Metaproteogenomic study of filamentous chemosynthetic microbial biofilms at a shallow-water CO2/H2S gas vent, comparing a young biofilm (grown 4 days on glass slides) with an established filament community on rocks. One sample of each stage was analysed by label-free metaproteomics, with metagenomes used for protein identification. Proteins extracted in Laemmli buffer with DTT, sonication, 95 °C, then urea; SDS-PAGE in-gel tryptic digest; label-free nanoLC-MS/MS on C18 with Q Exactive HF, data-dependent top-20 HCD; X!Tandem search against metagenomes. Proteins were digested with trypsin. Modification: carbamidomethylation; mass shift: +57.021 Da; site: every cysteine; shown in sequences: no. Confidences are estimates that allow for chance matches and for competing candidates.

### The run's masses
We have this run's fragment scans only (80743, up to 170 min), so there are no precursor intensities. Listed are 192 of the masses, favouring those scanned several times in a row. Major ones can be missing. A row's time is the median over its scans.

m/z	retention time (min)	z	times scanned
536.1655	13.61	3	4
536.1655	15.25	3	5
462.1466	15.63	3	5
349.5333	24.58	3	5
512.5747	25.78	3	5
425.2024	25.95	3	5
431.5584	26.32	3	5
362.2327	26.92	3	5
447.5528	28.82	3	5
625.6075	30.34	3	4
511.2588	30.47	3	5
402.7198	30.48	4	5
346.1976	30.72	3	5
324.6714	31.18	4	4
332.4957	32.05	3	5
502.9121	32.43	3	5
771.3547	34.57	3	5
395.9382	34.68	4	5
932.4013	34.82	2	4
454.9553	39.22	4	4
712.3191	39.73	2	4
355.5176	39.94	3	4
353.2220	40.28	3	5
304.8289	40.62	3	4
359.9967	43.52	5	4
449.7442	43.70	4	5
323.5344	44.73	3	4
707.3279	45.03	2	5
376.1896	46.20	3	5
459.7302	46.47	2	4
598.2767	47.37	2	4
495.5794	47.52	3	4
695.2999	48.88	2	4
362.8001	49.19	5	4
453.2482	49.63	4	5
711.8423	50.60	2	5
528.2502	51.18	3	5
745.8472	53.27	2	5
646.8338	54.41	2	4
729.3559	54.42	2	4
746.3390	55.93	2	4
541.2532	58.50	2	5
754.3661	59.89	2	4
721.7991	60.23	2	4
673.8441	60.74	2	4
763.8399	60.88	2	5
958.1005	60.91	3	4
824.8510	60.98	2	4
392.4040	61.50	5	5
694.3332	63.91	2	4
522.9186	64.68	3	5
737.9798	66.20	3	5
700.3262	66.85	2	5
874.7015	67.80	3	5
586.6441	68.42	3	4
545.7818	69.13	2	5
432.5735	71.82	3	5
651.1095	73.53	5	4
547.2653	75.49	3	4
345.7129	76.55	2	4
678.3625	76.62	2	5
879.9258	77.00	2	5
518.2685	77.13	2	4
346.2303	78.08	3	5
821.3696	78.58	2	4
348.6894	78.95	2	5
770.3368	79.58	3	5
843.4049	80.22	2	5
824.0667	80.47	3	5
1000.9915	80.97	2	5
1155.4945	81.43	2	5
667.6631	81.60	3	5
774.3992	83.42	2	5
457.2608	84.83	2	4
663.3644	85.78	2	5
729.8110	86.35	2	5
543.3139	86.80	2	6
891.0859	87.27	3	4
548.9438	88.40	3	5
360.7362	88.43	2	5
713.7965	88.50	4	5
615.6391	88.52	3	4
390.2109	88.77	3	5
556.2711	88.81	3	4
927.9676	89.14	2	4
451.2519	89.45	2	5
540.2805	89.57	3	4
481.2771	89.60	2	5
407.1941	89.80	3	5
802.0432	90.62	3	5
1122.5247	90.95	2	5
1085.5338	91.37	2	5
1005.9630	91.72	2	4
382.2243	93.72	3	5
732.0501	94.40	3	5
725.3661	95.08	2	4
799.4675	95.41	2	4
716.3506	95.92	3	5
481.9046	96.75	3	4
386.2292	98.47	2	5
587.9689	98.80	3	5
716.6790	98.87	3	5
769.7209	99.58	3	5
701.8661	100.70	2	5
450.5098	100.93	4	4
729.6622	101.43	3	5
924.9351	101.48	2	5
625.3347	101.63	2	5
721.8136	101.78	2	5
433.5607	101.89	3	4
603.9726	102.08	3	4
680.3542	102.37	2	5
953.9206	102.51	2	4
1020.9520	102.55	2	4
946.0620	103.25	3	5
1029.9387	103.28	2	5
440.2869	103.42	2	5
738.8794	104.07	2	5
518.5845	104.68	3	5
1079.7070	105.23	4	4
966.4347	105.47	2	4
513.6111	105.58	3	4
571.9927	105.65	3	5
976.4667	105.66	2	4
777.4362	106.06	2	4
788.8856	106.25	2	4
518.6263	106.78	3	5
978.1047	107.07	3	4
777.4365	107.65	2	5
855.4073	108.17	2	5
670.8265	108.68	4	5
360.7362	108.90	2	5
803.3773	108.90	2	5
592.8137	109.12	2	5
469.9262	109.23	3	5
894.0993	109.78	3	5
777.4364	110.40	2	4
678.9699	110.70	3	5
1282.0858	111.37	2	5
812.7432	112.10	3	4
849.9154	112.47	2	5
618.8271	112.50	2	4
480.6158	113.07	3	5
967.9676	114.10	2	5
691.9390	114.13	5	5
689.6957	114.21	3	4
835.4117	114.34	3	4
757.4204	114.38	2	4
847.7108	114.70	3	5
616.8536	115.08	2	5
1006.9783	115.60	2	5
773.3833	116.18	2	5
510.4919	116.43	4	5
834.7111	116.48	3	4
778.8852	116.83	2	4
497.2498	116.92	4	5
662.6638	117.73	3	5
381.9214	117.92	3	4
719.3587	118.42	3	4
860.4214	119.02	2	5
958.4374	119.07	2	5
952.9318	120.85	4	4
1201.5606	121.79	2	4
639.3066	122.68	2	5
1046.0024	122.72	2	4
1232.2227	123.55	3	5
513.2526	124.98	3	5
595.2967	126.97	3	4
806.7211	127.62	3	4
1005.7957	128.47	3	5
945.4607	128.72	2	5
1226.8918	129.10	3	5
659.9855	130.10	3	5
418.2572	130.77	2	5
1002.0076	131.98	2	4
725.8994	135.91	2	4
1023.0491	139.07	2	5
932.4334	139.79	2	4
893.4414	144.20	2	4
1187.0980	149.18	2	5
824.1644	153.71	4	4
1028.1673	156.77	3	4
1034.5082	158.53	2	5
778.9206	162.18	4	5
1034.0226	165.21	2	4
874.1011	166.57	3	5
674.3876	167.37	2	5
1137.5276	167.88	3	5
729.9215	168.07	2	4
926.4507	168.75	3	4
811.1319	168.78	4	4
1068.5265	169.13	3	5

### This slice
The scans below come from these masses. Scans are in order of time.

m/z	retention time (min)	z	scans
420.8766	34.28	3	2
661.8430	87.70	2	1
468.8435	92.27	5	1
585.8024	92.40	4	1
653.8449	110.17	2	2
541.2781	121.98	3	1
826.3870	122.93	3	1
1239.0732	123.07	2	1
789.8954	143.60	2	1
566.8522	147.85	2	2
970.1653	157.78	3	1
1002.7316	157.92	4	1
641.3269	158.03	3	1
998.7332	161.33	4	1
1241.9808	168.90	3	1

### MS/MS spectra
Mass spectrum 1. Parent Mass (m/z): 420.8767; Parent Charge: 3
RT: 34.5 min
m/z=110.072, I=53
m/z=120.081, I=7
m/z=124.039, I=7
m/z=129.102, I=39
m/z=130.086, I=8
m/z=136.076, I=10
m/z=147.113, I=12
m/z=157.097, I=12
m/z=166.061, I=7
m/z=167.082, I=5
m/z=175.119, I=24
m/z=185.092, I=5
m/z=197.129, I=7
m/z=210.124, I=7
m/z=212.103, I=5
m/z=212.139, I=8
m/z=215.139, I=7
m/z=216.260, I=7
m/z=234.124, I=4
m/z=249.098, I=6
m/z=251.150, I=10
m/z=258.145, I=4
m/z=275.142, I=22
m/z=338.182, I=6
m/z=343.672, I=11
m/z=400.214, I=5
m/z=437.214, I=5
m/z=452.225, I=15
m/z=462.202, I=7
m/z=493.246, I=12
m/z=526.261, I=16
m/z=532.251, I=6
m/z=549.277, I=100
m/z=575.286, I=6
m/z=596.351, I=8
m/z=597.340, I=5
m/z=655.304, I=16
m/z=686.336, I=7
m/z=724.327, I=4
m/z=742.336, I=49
Hits: none found

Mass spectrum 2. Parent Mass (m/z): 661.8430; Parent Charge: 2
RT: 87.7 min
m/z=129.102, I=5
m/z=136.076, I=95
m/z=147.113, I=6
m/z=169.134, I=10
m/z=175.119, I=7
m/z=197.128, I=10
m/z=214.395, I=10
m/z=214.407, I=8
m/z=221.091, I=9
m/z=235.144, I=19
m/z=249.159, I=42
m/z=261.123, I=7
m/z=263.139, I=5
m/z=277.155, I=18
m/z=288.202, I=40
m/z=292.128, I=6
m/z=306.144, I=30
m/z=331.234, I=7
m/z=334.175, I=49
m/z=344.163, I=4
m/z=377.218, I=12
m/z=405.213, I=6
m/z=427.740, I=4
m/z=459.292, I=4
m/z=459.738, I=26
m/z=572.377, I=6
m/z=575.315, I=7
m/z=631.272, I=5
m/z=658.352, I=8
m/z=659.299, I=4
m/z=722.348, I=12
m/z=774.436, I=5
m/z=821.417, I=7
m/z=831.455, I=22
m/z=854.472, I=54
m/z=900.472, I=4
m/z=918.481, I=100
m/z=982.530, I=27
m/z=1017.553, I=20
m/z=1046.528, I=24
Hits: {"LYGAPVM[Oxidation]ATDLR": 0.99}
Explained peaks: [(175.119, "y_1"), (288.202, "y_2"), (575.315, "y_5"), (722.348, "y_6"), (821.417, "y_7"), (459.738, "y_8²⁺"), (1046.528, "y_10"), (277.155, "b_2"), (334.175, "b_3"), (405.213, "b_4"), (658.352, "y_6-CH4SO"), (854.472, "y_8-CH4SO"), (427.740, "y_8-CH4SO²⁺"), (982.530, "y_10-CH4SO"), (249.159, "a_2"), (377.218, "a_4"), (169.134, "int PV-CO"), (197.128, "int PV"), (221.091, "int YG"), (292.128, "int YGA"), (344.163, "int PVM[Oxidation]"), (631.272, "int PVM[Oxidation]ATD"), (136.076, "imm Y")]

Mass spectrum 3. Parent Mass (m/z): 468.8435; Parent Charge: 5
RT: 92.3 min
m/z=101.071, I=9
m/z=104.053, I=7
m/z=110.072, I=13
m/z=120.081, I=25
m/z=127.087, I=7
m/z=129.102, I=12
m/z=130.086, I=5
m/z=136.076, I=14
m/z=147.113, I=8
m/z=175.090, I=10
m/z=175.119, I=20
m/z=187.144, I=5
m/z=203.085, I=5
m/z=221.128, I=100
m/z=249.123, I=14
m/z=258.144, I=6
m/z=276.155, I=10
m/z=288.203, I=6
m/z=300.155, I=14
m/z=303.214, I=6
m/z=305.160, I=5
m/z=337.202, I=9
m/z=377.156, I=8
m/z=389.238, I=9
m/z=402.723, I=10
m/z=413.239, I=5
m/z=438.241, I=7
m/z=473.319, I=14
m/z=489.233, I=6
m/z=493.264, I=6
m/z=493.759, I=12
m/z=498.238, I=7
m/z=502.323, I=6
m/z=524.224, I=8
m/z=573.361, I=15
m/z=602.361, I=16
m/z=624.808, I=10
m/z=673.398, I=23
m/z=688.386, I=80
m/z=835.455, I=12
Hits: {"EAPREQHFITGAQAMAEAVKR": 0.90}
Explained peaks: [(175.119, "y_1"), (303.214, "y_2"), (473.319, "y_4"), (602.361, "y_5"), (673.398, "y_6"), (337.202, "y_6²⁺"), (402.723, "y_7²⁺"), (438.241, "y_8²⁺"), (498.238, "b_8²⁺"), (493.264, "y_9-H2O²⁺"), (493.759, "y_9-NH3²⁺"), (489.233, "b_8-H2O²⁺"), (624.808, "b_11-H2O²⁺"), (300.155, "int EAV"), (101.071, "imm Q"), (104.053, "imm M"), (110.072, "imm H"), (120.081, "imm F")]

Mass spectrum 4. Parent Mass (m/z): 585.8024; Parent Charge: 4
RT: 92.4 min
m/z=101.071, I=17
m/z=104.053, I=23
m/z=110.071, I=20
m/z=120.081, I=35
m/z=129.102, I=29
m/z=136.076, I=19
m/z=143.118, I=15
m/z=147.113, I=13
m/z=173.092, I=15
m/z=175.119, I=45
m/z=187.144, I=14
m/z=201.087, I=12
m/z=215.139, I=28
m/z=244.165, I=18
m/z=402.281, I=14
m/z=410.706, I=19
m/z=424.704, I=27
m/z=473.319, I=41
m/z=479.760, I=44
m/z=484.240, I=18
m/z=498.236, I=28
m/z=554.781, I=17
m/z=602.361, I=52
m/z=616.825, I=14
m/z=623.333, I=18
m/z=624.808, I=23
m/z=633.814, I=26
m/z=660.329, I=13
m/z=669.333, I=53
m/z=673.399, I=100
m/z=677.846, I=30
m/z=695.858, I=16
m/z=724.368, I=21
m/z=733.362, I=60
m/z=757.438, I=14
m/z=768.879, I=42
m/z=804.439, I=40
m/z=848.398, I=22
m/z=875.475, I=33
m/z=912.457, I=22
The same neutral mass as scan 3, at another charge and at about the same time. Recurring here: that scan's b_8²⁺, y_1, y_4, y_5 and y_6.
Hits: {"EAPREQHFITGAQAMAEAVKR": 0.99}
Explained peaks: [(175.119, "y_1"), (402.281, "y_3"), (473.319, "y_4"), (602.361, "y_5"), (673.399, "y_6"), (804.439, "y_7"), (875.475, "y_8"), (616.825, "y_12²⁺"), (201.087, "b_2"), (848.398, "b_7"), (424.704, "b_7²⁺"), (498.236, "b_8²⁺"), (554.781, "b_9²⁺"), (633.814, "b_11²⁺"), (669.333, "b_12²⁺"), (733.362, "b_13²⁺"), (768.879, "b_14²⁺"), (624.808, "b_11-H2O²⁺"), (660.329, "b_12-H2O²⁺"), (173.092, "a_2"), (187.144, "int IT-CO"), (215.139, "int IT"), (101.071, "imm Q"), (104.053, "imm M"), (110.071, "imm H"), (120.081, "imm F")]

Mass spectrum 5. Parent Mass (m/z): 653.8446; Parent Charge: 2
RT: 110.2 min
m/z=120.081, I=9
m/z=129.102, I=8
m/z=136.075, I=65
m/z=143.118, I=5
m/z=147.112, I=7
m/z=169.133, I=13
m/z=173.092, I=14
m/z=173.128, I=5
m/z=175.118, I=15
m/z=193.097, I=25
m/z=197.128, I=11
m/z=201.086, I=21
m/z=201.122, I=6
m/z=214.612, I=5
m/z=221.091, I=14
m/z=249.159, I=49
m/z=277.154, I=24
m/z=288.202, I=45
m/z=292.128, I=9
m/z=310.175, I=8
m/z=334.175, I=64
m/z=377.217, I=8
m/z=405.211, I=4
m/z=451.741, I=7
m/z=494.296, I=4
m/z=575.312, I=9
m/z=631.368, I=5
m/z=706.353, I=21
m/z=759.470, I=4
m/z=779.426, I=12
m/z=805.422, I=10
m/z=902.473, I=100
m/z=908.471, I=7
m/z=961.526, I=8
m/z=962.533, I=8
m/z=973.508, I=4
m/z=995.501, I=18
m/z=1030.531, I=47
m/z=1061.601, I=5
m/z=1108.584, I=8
Against scan 2, the neutral mass is about 16.00 Da lighter. Recurring here: that scan's b_2, b_3, b_4, y_1, y_2 and y_5. Shifted by that mass, divided by the ion's charge: scan 2's y_6 to 706.353, y_7 to 805.422, y_8²⁺ to 451.741, y_10 to 1030.531.
Hits: {"LYGAPVMATDLR": 0.99}
Explained peaks: [(175.118, "y_1"), (288.202, "y_2"), (575.312, "y_5"), (706.353, "y_6"), (805.422, "y_7"), (902.473, "y_8"), (451.741, "y_8²⁺"), (973.508, "y_9"), (1030.531, "y_10"), (277.154, "b_2"), (334.175, "b_3"), (405.211, "b_4"), (249.159, "a_2"), (377.217, "a_4"), (169.133, "int PV-CO"), (173.092, "int AT"), (193.097, "int YG-CO"), (197.128, "int PV"), (221.091, "int YG"), (292.128, "int YGA"), (136.075, "imm Y")]

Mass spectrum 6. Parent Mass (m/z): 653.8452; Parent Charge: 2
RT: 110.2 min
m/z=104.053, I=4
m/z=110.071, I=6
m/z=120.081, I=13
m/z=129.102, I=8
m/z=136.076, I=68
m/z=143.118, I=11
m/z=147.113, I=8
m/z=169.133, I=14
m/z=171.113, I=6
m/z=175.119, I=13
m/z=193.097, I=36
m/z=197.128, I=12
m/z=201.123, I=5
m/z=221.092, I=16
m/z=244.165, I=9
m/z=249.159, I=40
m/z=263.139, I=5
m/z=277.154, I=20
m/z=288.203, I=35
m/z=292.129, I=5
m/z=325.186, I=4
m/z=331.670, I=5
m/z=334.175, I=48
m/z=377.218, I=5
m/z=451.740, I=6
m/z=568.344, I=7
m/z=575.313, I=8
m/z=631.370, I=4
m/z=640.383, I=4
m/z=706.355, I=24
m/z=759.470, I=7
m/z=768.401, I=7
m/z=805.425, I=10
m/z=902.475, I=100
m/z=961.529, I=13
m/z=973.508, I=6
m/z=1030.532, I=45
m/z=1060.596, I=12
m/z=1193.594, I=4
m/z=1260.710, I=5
Same precursor as scan 5 and at about the same time. Shared peaks include that scan's y_2, y_5, y_6, y_7, y_8, y_8²⁺, y_9 and y_10.
Hits: {"LYGAPVMATDLR": 0.99}
Explained peaks: [(175.119, "y_1"), (288.203, "y_2"), (575.313, "y_5"), (706.355, "y_6"), (805.425, "y_7"), (902.475, "y_8"), (451.740, "y_8²⁺"), (973.508, "y_9"), (1030.532, "y_10"), (1193.594, "y_11"), (277.154, "b_2"), (334.175, "b_3"), (249.159, "a_2"), (169.133, "int PV-CO"), (193.097, "int YG-CO"), (197.128, "int PV"), (221.092, "int YG"), (292.129, "int YGA"), (325.186, "int GAPV"), (104.053, "imm M"), (136.076, "imm Y")]

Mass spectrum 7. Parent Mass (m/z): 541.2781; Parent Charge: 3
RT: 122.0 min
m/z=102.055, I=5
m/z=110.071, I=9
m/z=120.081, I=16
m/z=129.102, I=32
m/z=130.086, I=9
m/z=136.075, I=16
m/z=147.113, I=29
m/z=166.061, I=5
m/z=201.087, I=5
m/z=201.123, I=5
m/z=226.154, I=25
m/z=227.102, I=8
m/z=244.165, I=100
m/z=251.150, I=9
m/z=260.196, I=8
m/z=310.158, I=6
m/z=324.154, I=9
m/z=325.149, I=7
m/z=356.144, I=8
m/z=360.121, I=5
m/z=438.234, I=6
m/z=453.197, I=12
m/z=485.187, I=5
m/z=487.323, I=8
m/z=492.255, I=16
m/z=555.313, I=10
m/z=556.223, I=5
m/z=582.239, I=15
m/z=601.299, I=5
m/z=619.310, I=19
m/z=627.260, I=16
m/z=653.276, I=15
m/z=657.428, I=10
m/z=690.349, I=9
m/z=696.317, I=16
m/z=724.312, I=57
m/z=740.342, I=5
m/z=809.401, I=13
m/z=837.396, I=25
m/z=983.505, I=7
Hits: no peptide assigned

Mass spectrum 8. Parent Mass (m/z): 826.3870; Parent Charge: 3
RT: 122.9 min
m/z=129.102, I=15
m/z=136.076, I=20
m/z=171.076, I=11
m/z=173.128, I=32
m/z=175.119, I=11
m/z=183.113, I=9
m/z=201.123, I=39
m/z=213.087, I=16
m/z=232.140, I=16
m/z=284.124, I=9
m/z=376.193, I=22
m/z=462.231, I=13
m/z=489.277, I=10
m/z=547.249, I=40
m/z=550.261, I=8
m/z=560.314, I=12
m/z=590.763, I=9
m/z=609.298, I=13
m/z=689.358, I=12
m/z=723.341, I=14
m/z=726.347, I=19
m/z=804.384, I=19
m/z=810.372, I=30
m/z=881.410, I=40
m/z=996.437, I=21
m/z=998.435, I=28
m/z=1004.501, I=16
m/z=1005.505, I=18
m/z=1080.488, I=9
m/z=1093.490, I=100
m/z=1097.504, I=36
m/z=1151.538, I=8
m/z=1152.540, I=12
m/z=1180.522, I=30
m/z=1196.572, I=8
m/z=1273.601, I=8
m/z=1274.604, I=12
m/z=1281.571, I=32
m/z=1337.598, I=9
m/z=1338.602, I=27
Hits: {"DKWNYYAGVVTSPDASNFTEGR": 0.98}
Explained peaks: [(175.119, "y_1"), (232.140, "y_2"), (462.231, "y_4"), (609.298, "y_5"), (723.341, "y_6"), (810.372, "y_7"), (881.410, "y_8"), (996.437, "y_9"), (1093.490, "y_10"), (547.249, "y_10²⁺"), (1180.522, "y_11"), (590.763, "y_11²⁺"), (1281.571, "y_12"), (804.384, "y_16²⁺"), (998.435, "b_8"), (1097.504, "b_9"), (1196.572, "b_10"), (213.087, "int PD"), (284.124, "int PDA"), (136.076, "imm Y")]
Likely also present: SILGEM[Oxidation]SLDEALSNR (2+), giving b_2 201.123, y_3 376.193, y_4 489.277, y_5 560.314, y_6 689.358, y_9 1004.501, y_10 1151.538, y_12 1337.598

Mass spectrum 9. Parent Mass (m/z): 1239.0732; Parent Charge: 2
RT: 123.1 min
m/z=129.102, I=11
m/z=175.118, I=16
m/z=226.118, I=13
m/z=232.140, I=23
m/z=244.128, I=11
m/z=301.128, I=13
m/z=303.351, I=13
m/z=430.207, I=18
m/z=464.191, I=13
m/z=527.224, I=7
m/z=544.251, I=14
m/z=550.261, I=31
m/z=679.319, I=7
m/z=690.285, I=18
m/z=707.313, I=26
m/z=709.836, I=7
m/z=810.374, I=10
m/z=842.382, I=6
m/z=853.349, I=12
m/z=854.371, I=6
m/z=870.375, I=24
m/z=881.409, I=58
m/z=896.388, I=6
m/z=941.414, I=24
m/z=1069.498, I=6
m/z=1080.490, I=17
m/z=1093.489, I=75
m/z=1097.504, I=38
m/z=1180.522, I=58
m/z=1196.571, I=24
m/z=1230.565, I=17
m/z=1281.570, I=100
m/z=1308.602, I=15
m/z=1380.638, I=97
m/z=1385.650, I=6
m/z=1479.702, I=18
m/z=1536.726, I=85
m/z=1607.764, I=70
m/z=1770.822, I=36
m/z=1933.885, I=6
Same neutral mass as scan 8, at another charge and at about the same time. Shared peaks include that scan's b_10, y_1, y_2, y_7, y_8, y_10, y_11 and y_12.
Hits: {"DKWNYYAGVVTSPDASNFTEGR": 0.98}
Explained peaks: [(175.118, "y_1"), (232.140, "y_2"), (810.374, "y_7"), (881.409, "y_8"), (1093.489, "y_10"), (1180.522, "y_11"), (1281.570, "y_12"), (1380.638, "y_13"), (1479.702, "y_14"), (1536.726, "y_15"), (1607.764, "y_16"), (1770.822, "y_17"), (1933.885, "y_18"), (244.128, "b_2"), (430.207, "b_3"), (544.251, "b_4"), (707.313, "b_5"), (870.375, "b_6"), (941.414, "b_7"), (1097.504, "b_9"), (1196.571, "b_10"), (226.118, "b_2-H2O"), (527.224, "b_4-NH3"), (690.285, "b_5-NH3"), (853.349, "b_6-NH3"), (679.319, "a_5"), (842.382, "a_6"), (1230.565, "p-NH3²⁺"), (301.128, "int WN"), (464.191, "int WNY")]

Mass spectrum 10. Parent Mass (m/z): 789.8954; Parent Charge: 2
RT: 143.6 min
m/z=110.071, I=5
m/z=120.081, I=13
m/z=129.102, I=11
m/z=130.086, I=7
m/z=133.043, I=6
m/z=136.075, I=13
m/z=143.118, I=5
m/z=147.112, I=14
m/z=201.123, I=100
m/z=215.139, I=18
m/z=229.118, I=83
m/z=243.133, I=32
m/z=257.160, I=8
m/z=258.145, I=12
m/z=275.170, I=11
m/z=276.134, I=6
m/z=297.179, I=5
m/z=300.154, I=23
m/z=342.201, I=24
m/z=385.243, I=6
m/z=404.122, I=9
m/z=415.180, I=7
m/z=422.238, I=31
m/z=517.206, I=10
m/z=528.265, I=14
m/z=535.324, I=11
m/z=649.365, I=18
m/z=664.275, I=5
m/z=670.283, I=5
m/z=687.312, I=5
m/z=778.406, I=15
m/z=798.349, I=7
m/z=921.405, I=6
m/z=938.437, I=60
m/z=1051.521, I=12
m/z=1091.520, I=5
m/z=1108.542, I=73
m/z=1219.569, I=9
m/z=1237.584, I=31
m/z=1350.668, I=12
Hits: {"DILEGICENLFQK": 0.99}
Explained peaks: [(147.112, "y_1"), (275.170, "y_2"), (422.238, "y_3"), (535.324, "y_4"), (649.365, "y_5"), (778.406, "y_6"), (938.437, "y_7"), (1051.521, "y_8"), (1108.542, "y_9"), (1237.584, "y_10"), (1350.668, "y_11"), (229.118, "b_2"), (342.201, "b_3"), (528.265, "b_5"), (129.102, "y_1-H2O"), (130.086, "y_1-NH3"), (257.160, "y_2-H2O"), (258.145, "y_2-NH3"), (921.405, "y_7-NH3"), (1091.520, "y_9-NH3"), (1219.569, "y_10-H2O"), (201.123, "a_2"), (215.139, "int LE-CO"), (243.133, "int LE"), (276.134, "int FQ"), (300.154, "int LEG"), (404.122, "int CEN"), (517.206, "int ICEN"), (120.081, "imm F"), (133.043, "imm C(cam)")]

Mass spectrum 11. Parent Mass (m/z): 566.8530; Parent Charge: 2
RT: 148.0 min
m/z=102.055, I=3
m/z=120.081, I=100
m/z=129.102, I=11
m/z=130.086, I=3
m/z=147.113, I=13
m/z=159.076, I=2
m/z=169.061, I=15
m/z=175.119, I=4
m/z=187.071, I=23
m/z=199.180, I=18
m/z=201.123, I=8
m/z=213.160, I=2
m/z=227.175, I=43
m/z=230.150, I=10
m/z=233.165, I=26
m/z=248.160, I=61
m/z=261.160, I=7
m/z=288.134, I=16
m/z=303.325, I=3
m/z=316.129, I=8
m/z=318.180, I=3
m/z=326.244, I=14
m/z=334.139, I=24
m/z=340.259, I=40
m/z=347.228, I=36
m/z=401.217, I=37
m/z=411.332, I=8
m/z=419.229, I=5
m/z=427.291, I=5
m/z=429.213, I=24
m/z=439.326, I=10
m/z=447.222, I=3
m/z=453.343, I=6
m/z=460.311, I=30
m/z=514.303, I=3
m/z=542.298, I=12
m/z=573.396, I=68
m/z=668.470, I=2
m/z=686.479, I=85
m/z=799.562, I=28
Hits: {"EGFILLLVTK": 0.99}
Explained peaks: [(147.113, "y_1"), (248.160, "y_2"), (347.228, "y_3"), (460.311, "y_4"), (573.396, "y_5"), (686.479, "y_6"), (799.562, "y_7"), (187.071, "b_2"), (334.139, "b_3"), (447.222, "b_4"), (129.102, "y_1-H2O"), (130.086, "y_1-NH3"), (230.150, "y_2-H2O"), (668.470, "y_6-H2O"), (169.061, "b_2-H2O"), (316.129, "b_3-H2O"), (429.213, "b_4-H2O"), (542.298, "b_5-H2O"), (102.055, "a_1"), (159.076, "a_2"), (419.229, "a_4"), (199.180, "int IL-CO"), (201.123, "int VT"), (213.160, "int LV"), (227.175, "int IL"), (233.165, "int FI-CO"), (261.160, "int FI"), (318.180, "int GFI"), (326.244, "int LLV"), (340.259, "int ILL"), (427.291, "int LLVT"), (439.326, "int LLLV"), (453.343, "int ILLL"), (120.081, "imm F")]

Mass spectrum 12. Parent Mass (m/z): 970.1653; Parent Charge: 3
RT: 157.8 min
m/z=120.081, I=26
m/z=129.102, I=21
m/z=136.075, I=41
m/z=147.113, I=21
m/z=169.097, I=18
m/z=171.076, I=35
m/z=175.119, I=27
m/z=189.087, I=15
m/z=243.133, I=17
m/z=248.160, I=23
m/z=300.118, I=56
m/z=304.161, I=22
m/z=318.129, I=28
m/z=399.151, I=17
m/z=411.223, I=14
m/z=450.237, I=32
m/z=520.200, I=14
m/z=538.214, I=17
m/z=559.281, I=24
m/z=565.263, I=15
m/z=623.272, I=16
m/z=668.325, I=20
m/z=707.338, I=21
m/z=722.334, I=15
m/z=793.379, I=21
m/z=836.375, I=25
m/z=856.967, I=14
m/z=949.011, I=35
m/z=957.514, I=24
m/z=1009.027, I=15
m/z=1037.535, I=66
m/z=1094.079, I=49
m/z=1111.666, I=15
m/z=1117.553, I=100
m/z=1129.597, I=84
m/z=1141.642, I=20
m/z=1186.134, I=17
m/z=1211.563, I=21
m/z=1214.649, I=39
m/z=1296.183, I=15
Hits: {"STEYGIALGMIETRGLVPAIEAADAMTK": 0.99}
Explained peaks: [(147.113, "y_1"), (248.160, "y_2"), (450.237, "y_4"), (565.263, "y_5"), (707.338, "y_7"), (836.375, "y_8"), (1117.553, "y_11"), (559.281, "y_11²⁺"), (1009.027, "y_19²⁺"), (1037.535, "y_20²⁺"), (1094.079, "y_21²⁺"), (1129.597, "y_22²⁺"), (1186.134, "y_23²⁺"), (1214.649, "y_24²⁺"), (1296.183, "y_25²⁺"), (189.087, "b_2"), (318.129, "b_3"), (538.214, "b_5"), (722.334, "b_7"), (129.102, "y_1-H2O"), (171.076, "b_2-H2O"), (300.118, "b_3-H2O"), (520.200, "b_5-H2O"), (169.097, "int PA"), (243.133, "int IE"), (411.223, "int PAIE"), (136.075, "imm Y")]

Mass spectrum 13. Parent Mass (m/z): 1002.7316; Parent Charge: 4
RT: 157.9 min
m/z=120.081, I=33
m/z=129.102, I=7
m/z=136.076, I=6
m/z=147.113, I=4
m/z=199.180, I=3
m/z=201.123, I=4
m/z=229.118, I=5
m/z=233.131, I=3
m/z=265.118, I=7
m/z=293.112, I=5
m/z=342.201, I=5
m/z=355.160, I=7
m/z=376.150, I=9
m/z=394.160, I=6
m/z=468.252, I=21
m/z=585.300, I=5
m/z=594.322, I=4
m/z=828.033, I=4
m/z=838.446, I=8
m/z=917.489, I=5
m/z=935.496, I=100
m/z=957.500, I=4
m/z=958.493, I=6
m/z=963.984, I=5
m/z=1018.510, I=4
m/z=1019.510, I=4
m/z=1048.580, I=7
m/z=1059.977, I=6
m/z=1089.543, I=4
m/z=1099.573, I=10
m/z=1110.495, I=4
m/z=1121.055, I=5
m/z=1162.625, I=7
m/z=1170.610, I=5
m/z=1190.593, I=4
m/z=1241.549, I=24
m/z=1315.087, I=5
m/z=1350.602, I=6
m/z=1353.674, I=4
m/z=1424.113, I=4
Hits: {"VEEGKIEYELLDGTM[Oxidation]HEETFDFAM[Oxidation]LIPPFSGVGFK": 0.90}
Explained peaks: [(147.113, "y_1"), (594.322, "y_6"), (838.446, "y_8"), (935.496, "y_9"), (468.252, "y_9²⁺"), (1048.580, "y_10"), (229.118, "b_2"), (1190.593, "b_10"), (1059.977, "b_18²⁺"), (1110.495, "b_19²⁺"), (1241.549, "b_21²⁺"), (828.033, "b_21³⁺"), (1315.087, "b_22²⁺"), (1350.602, "b_23²⁺"), (1424.113, "b_24²⁺"), (129.102, "y_1-H2O"), (917.489, "y_9-H2O"), (201.123, "a_2"), (265.118, "int EY-CO"), (293.112, "int EY"), (342.201, "int LLD"), (585.300, "int PPFSGV"), (120.081, "imm F"), (136.076, "imm Y")]

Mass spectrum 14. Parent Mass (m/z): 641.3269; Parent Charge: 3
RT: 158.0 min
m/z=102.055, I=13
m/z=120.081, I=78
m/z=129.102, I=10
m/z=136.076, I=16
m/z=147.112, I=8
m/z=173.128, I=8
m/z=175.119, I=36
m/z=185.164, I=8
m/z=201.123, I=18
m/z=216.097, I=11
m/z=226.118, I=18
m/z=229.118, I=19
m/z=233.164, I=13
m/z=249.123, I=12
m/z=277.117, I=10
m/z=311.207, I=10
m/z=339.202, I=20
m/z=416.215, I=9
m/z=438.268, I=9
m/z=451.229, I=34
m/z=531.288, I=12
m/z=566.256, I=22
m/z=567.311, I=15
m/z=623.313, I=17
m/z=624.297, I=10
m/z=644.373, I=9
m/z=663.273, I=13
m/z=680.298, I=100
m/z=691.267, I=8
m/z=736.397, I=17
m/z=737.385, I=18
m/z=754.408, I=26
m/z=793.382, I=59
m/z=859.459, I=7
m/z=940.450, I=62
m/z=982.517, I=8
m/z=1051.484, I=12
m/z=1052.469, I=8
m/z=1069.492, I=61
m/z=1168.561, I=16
Hits: {"LSNTPGALVEFLNDFER": 0.99}
Explained peaks: [(175.119, "y_1"), (451.229, "y_3"), (226.118, "y_3²⁺"), (566.256, "y_4"), (680.298, "y_5"), (793.382, "y_6"), (940.450, "y_7"), (1069.492, "y_8"), (1168.561, "y_9"), (201.123, "b_2"), (416.215, "b_4"), (754.408, "b_8"), (982.517, "b_10"), (663.273, "y_5-NH3"), (1051.484, "y_8-H2O"), (1052.469, "y_8-NH3"), (623.313, "b_7-H2O"), (624.297, "b_7-NH3"), (736.397, "b_8-H2O"), (737.385, "b_8-NH3"), (173.128, "a_2"), (216.097, "int NT"), (229.118, "int VE"), (249.123, "int EF-CO"), (277.117, "int EF"), (339.202, "int PGAL"), (438.268, "int PGALV"), (567.311, "int PGALVE"), (102.055, "imm E"), (120.081, "imm F")]

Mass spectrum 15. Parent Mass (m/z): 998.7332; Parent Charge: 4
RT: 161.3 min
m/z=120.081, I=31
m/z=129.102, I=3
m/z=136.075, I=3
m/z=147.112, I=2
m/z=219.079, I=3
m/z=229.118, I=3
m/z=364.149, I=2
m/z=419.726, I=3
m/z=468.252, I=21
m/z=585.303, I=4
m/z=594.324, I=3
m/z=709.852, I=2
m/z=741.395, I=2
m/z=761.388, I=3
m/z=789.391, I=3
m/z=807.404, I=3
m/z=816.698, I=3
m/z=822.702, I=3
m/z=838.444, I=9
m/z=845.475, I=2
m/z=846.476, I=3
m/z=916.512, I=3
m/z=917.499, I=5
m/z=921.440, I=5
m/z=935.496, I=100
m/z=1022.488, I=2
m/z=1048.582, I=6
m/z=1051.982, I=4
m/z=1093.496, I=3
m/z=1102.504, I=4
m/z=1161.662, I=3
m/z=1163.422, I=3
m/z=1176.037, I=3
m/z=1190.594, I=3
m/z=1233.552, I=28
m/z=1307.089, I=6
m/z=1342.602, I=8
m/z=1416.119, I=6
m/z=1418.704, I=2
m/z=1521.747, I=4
Against scan 13, this peptide measures about 15.99 Da lighter. Shared peaks include that scan's b_2, b_10, y_1, y_6, y_8, y_9, y_9²⁺ and y_10. Shifted by that mass, divided by the ion's charge: that scan's b_18²⁺ to 1051.982, b_19²⁺ to 1102.504, b_21²⁺ to 1233.552, b_21³⁺ to 822.702, b_22²⁺ to 1307.089.
Hits: {"VEEGKIEYELLDGTMHEETFDFAM[Oxidation]LIPPFSGVGFK": 0.90}
Explained peaks: [(147.112, "y_1"), (594.324, "y_6"), (741.395, "y_7"), (838.444, "y_8"), (419.726, "y_8²⁺"), (935.496, "y_9"), (468.252, "y_9²⁺"), (1048.582, "y_10"), (1161.662, "y_11"), (229.118, "b_2"), (1190.594, "b_10"), (1418.704, "b_12"), (709.852, "b_12²⁺"), (1051.982, "b_18²⁺"), (1102.504, "b_19²⁺"), (1176.037, "b_20²⁺"), (1233.552, "b_21²⁺"), (822.702, "b_21³⁺"), (1307.089, "b_22²⁺"), (1342.602, "b_23²⁺"), (1416.119, "b_24²⁺"), (129.102, "y_1-H2O"), (1093.496, "b_19-H2O²⁺"), (219.079, "int AM[Oxidation]"), (364.149, "int TFD"), (585.303, "int PPFSGV"), (120.081, "imm F"), (136.075, "imm Y")]

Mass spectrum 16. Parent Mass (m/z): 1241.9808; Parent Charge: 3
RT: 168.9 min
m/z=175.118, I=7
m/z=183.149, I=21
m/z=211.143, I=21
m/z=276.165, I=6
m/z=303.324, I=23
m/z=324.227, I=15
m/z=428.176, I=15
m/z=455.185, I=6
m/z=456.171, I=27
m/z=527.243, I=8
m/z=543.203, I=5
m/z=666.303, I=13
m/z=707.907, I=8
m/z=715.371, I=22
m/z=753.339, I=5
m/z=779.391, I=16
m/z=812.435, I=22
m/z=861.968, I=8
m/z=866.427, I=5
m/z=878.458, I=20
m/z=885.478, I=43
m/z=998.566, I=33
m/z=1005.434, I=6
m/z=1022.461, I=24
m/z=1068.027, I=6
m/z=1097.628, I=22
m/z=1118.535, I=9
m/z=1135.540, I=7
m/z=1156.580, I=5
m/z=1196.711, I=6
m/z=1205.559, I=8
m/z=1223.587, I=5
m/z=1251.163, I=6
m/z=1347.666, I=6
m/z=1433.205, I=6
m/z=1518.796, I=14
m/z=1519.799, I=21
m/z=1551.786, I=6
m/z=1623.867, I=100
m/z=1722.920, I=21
Hits: {"TLMM[Oxidation]STNNLLSPANGDPIIVPSQDVVLGLYYITR via the M+2 peak": 0.35, "TLM[Oxidation]MSTNNLLSPANGDPIIVPSQDVVLGLYYITR via the M+2 peak": 0.35, "TLM[Oxidation]MSTNNLLSPAN[Deamidated]GDPIIVPSQDVVLGLYYITR via the M+1 peak": 0.15}
Explained peaks (first sequence): [(175.118, "y_1"), (276.165, "y_2"), (715.371, "y_5"), (885.478, "y_7"), (998.566, "y_8"), (1097.628, "y_9"), (1196.711, "y_10"), (1623.867, "y_14"), (812.435, "y_14²⁺"), (1722.920, "y_15"), (861.968, "y_15²⁺"), (1022.461, "b_9"), (1135.540, "b_10"), (1005.434, "b_9-NH3"), (1205.559, "b_11-NH3"), (183.149, "int PI-CO"), (211.143, "int PI"), (324.227, "int PII"), (428.176, "int PSQD"), (455.185, "int PANGD"), (527.243, "int PSQDV")]

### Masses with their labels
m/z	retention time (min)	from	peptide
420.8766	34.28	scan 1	unknown
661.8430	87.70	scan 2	LYGAPVM[Oxidation]ATDLR
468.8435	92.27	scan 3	EAPREQHFITGAQAMAEAVKR
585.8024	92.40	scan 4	EAPREQHFITGAQAMAEAVKR
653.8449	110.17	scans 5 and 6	LYGAPVMATDLR
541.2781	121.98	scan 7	unknown
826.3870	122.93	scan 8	DKWNYYAGVVTSPDASNFTEGR
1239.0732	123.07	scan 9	DKWNYYAGVVTSPDASNFTEGR
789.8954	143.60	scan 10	DILEGICENLFQK
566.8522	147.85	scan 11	EGFILLLVTK
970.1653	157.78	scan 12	STEYGIALGMIETRGLVPAIEAADAMTK
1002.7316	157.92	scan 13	VEEGKIEYELLDGTM[Oxidation]HEETFDFAM[Oxidation]LIPPFSGVGFK
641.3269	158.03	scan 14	LSNTPGALVEFLNDFER
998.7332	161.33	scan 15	VEEGKIEYELLDGTMHEETFDFAM[Oxidation]LIPPFSGVGFK
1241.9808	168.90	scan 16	TLMM[Oxidation]STNNLLSPANGDPIIVPSQDVVLGLYYITR via the M+2 peak (modification uncertain)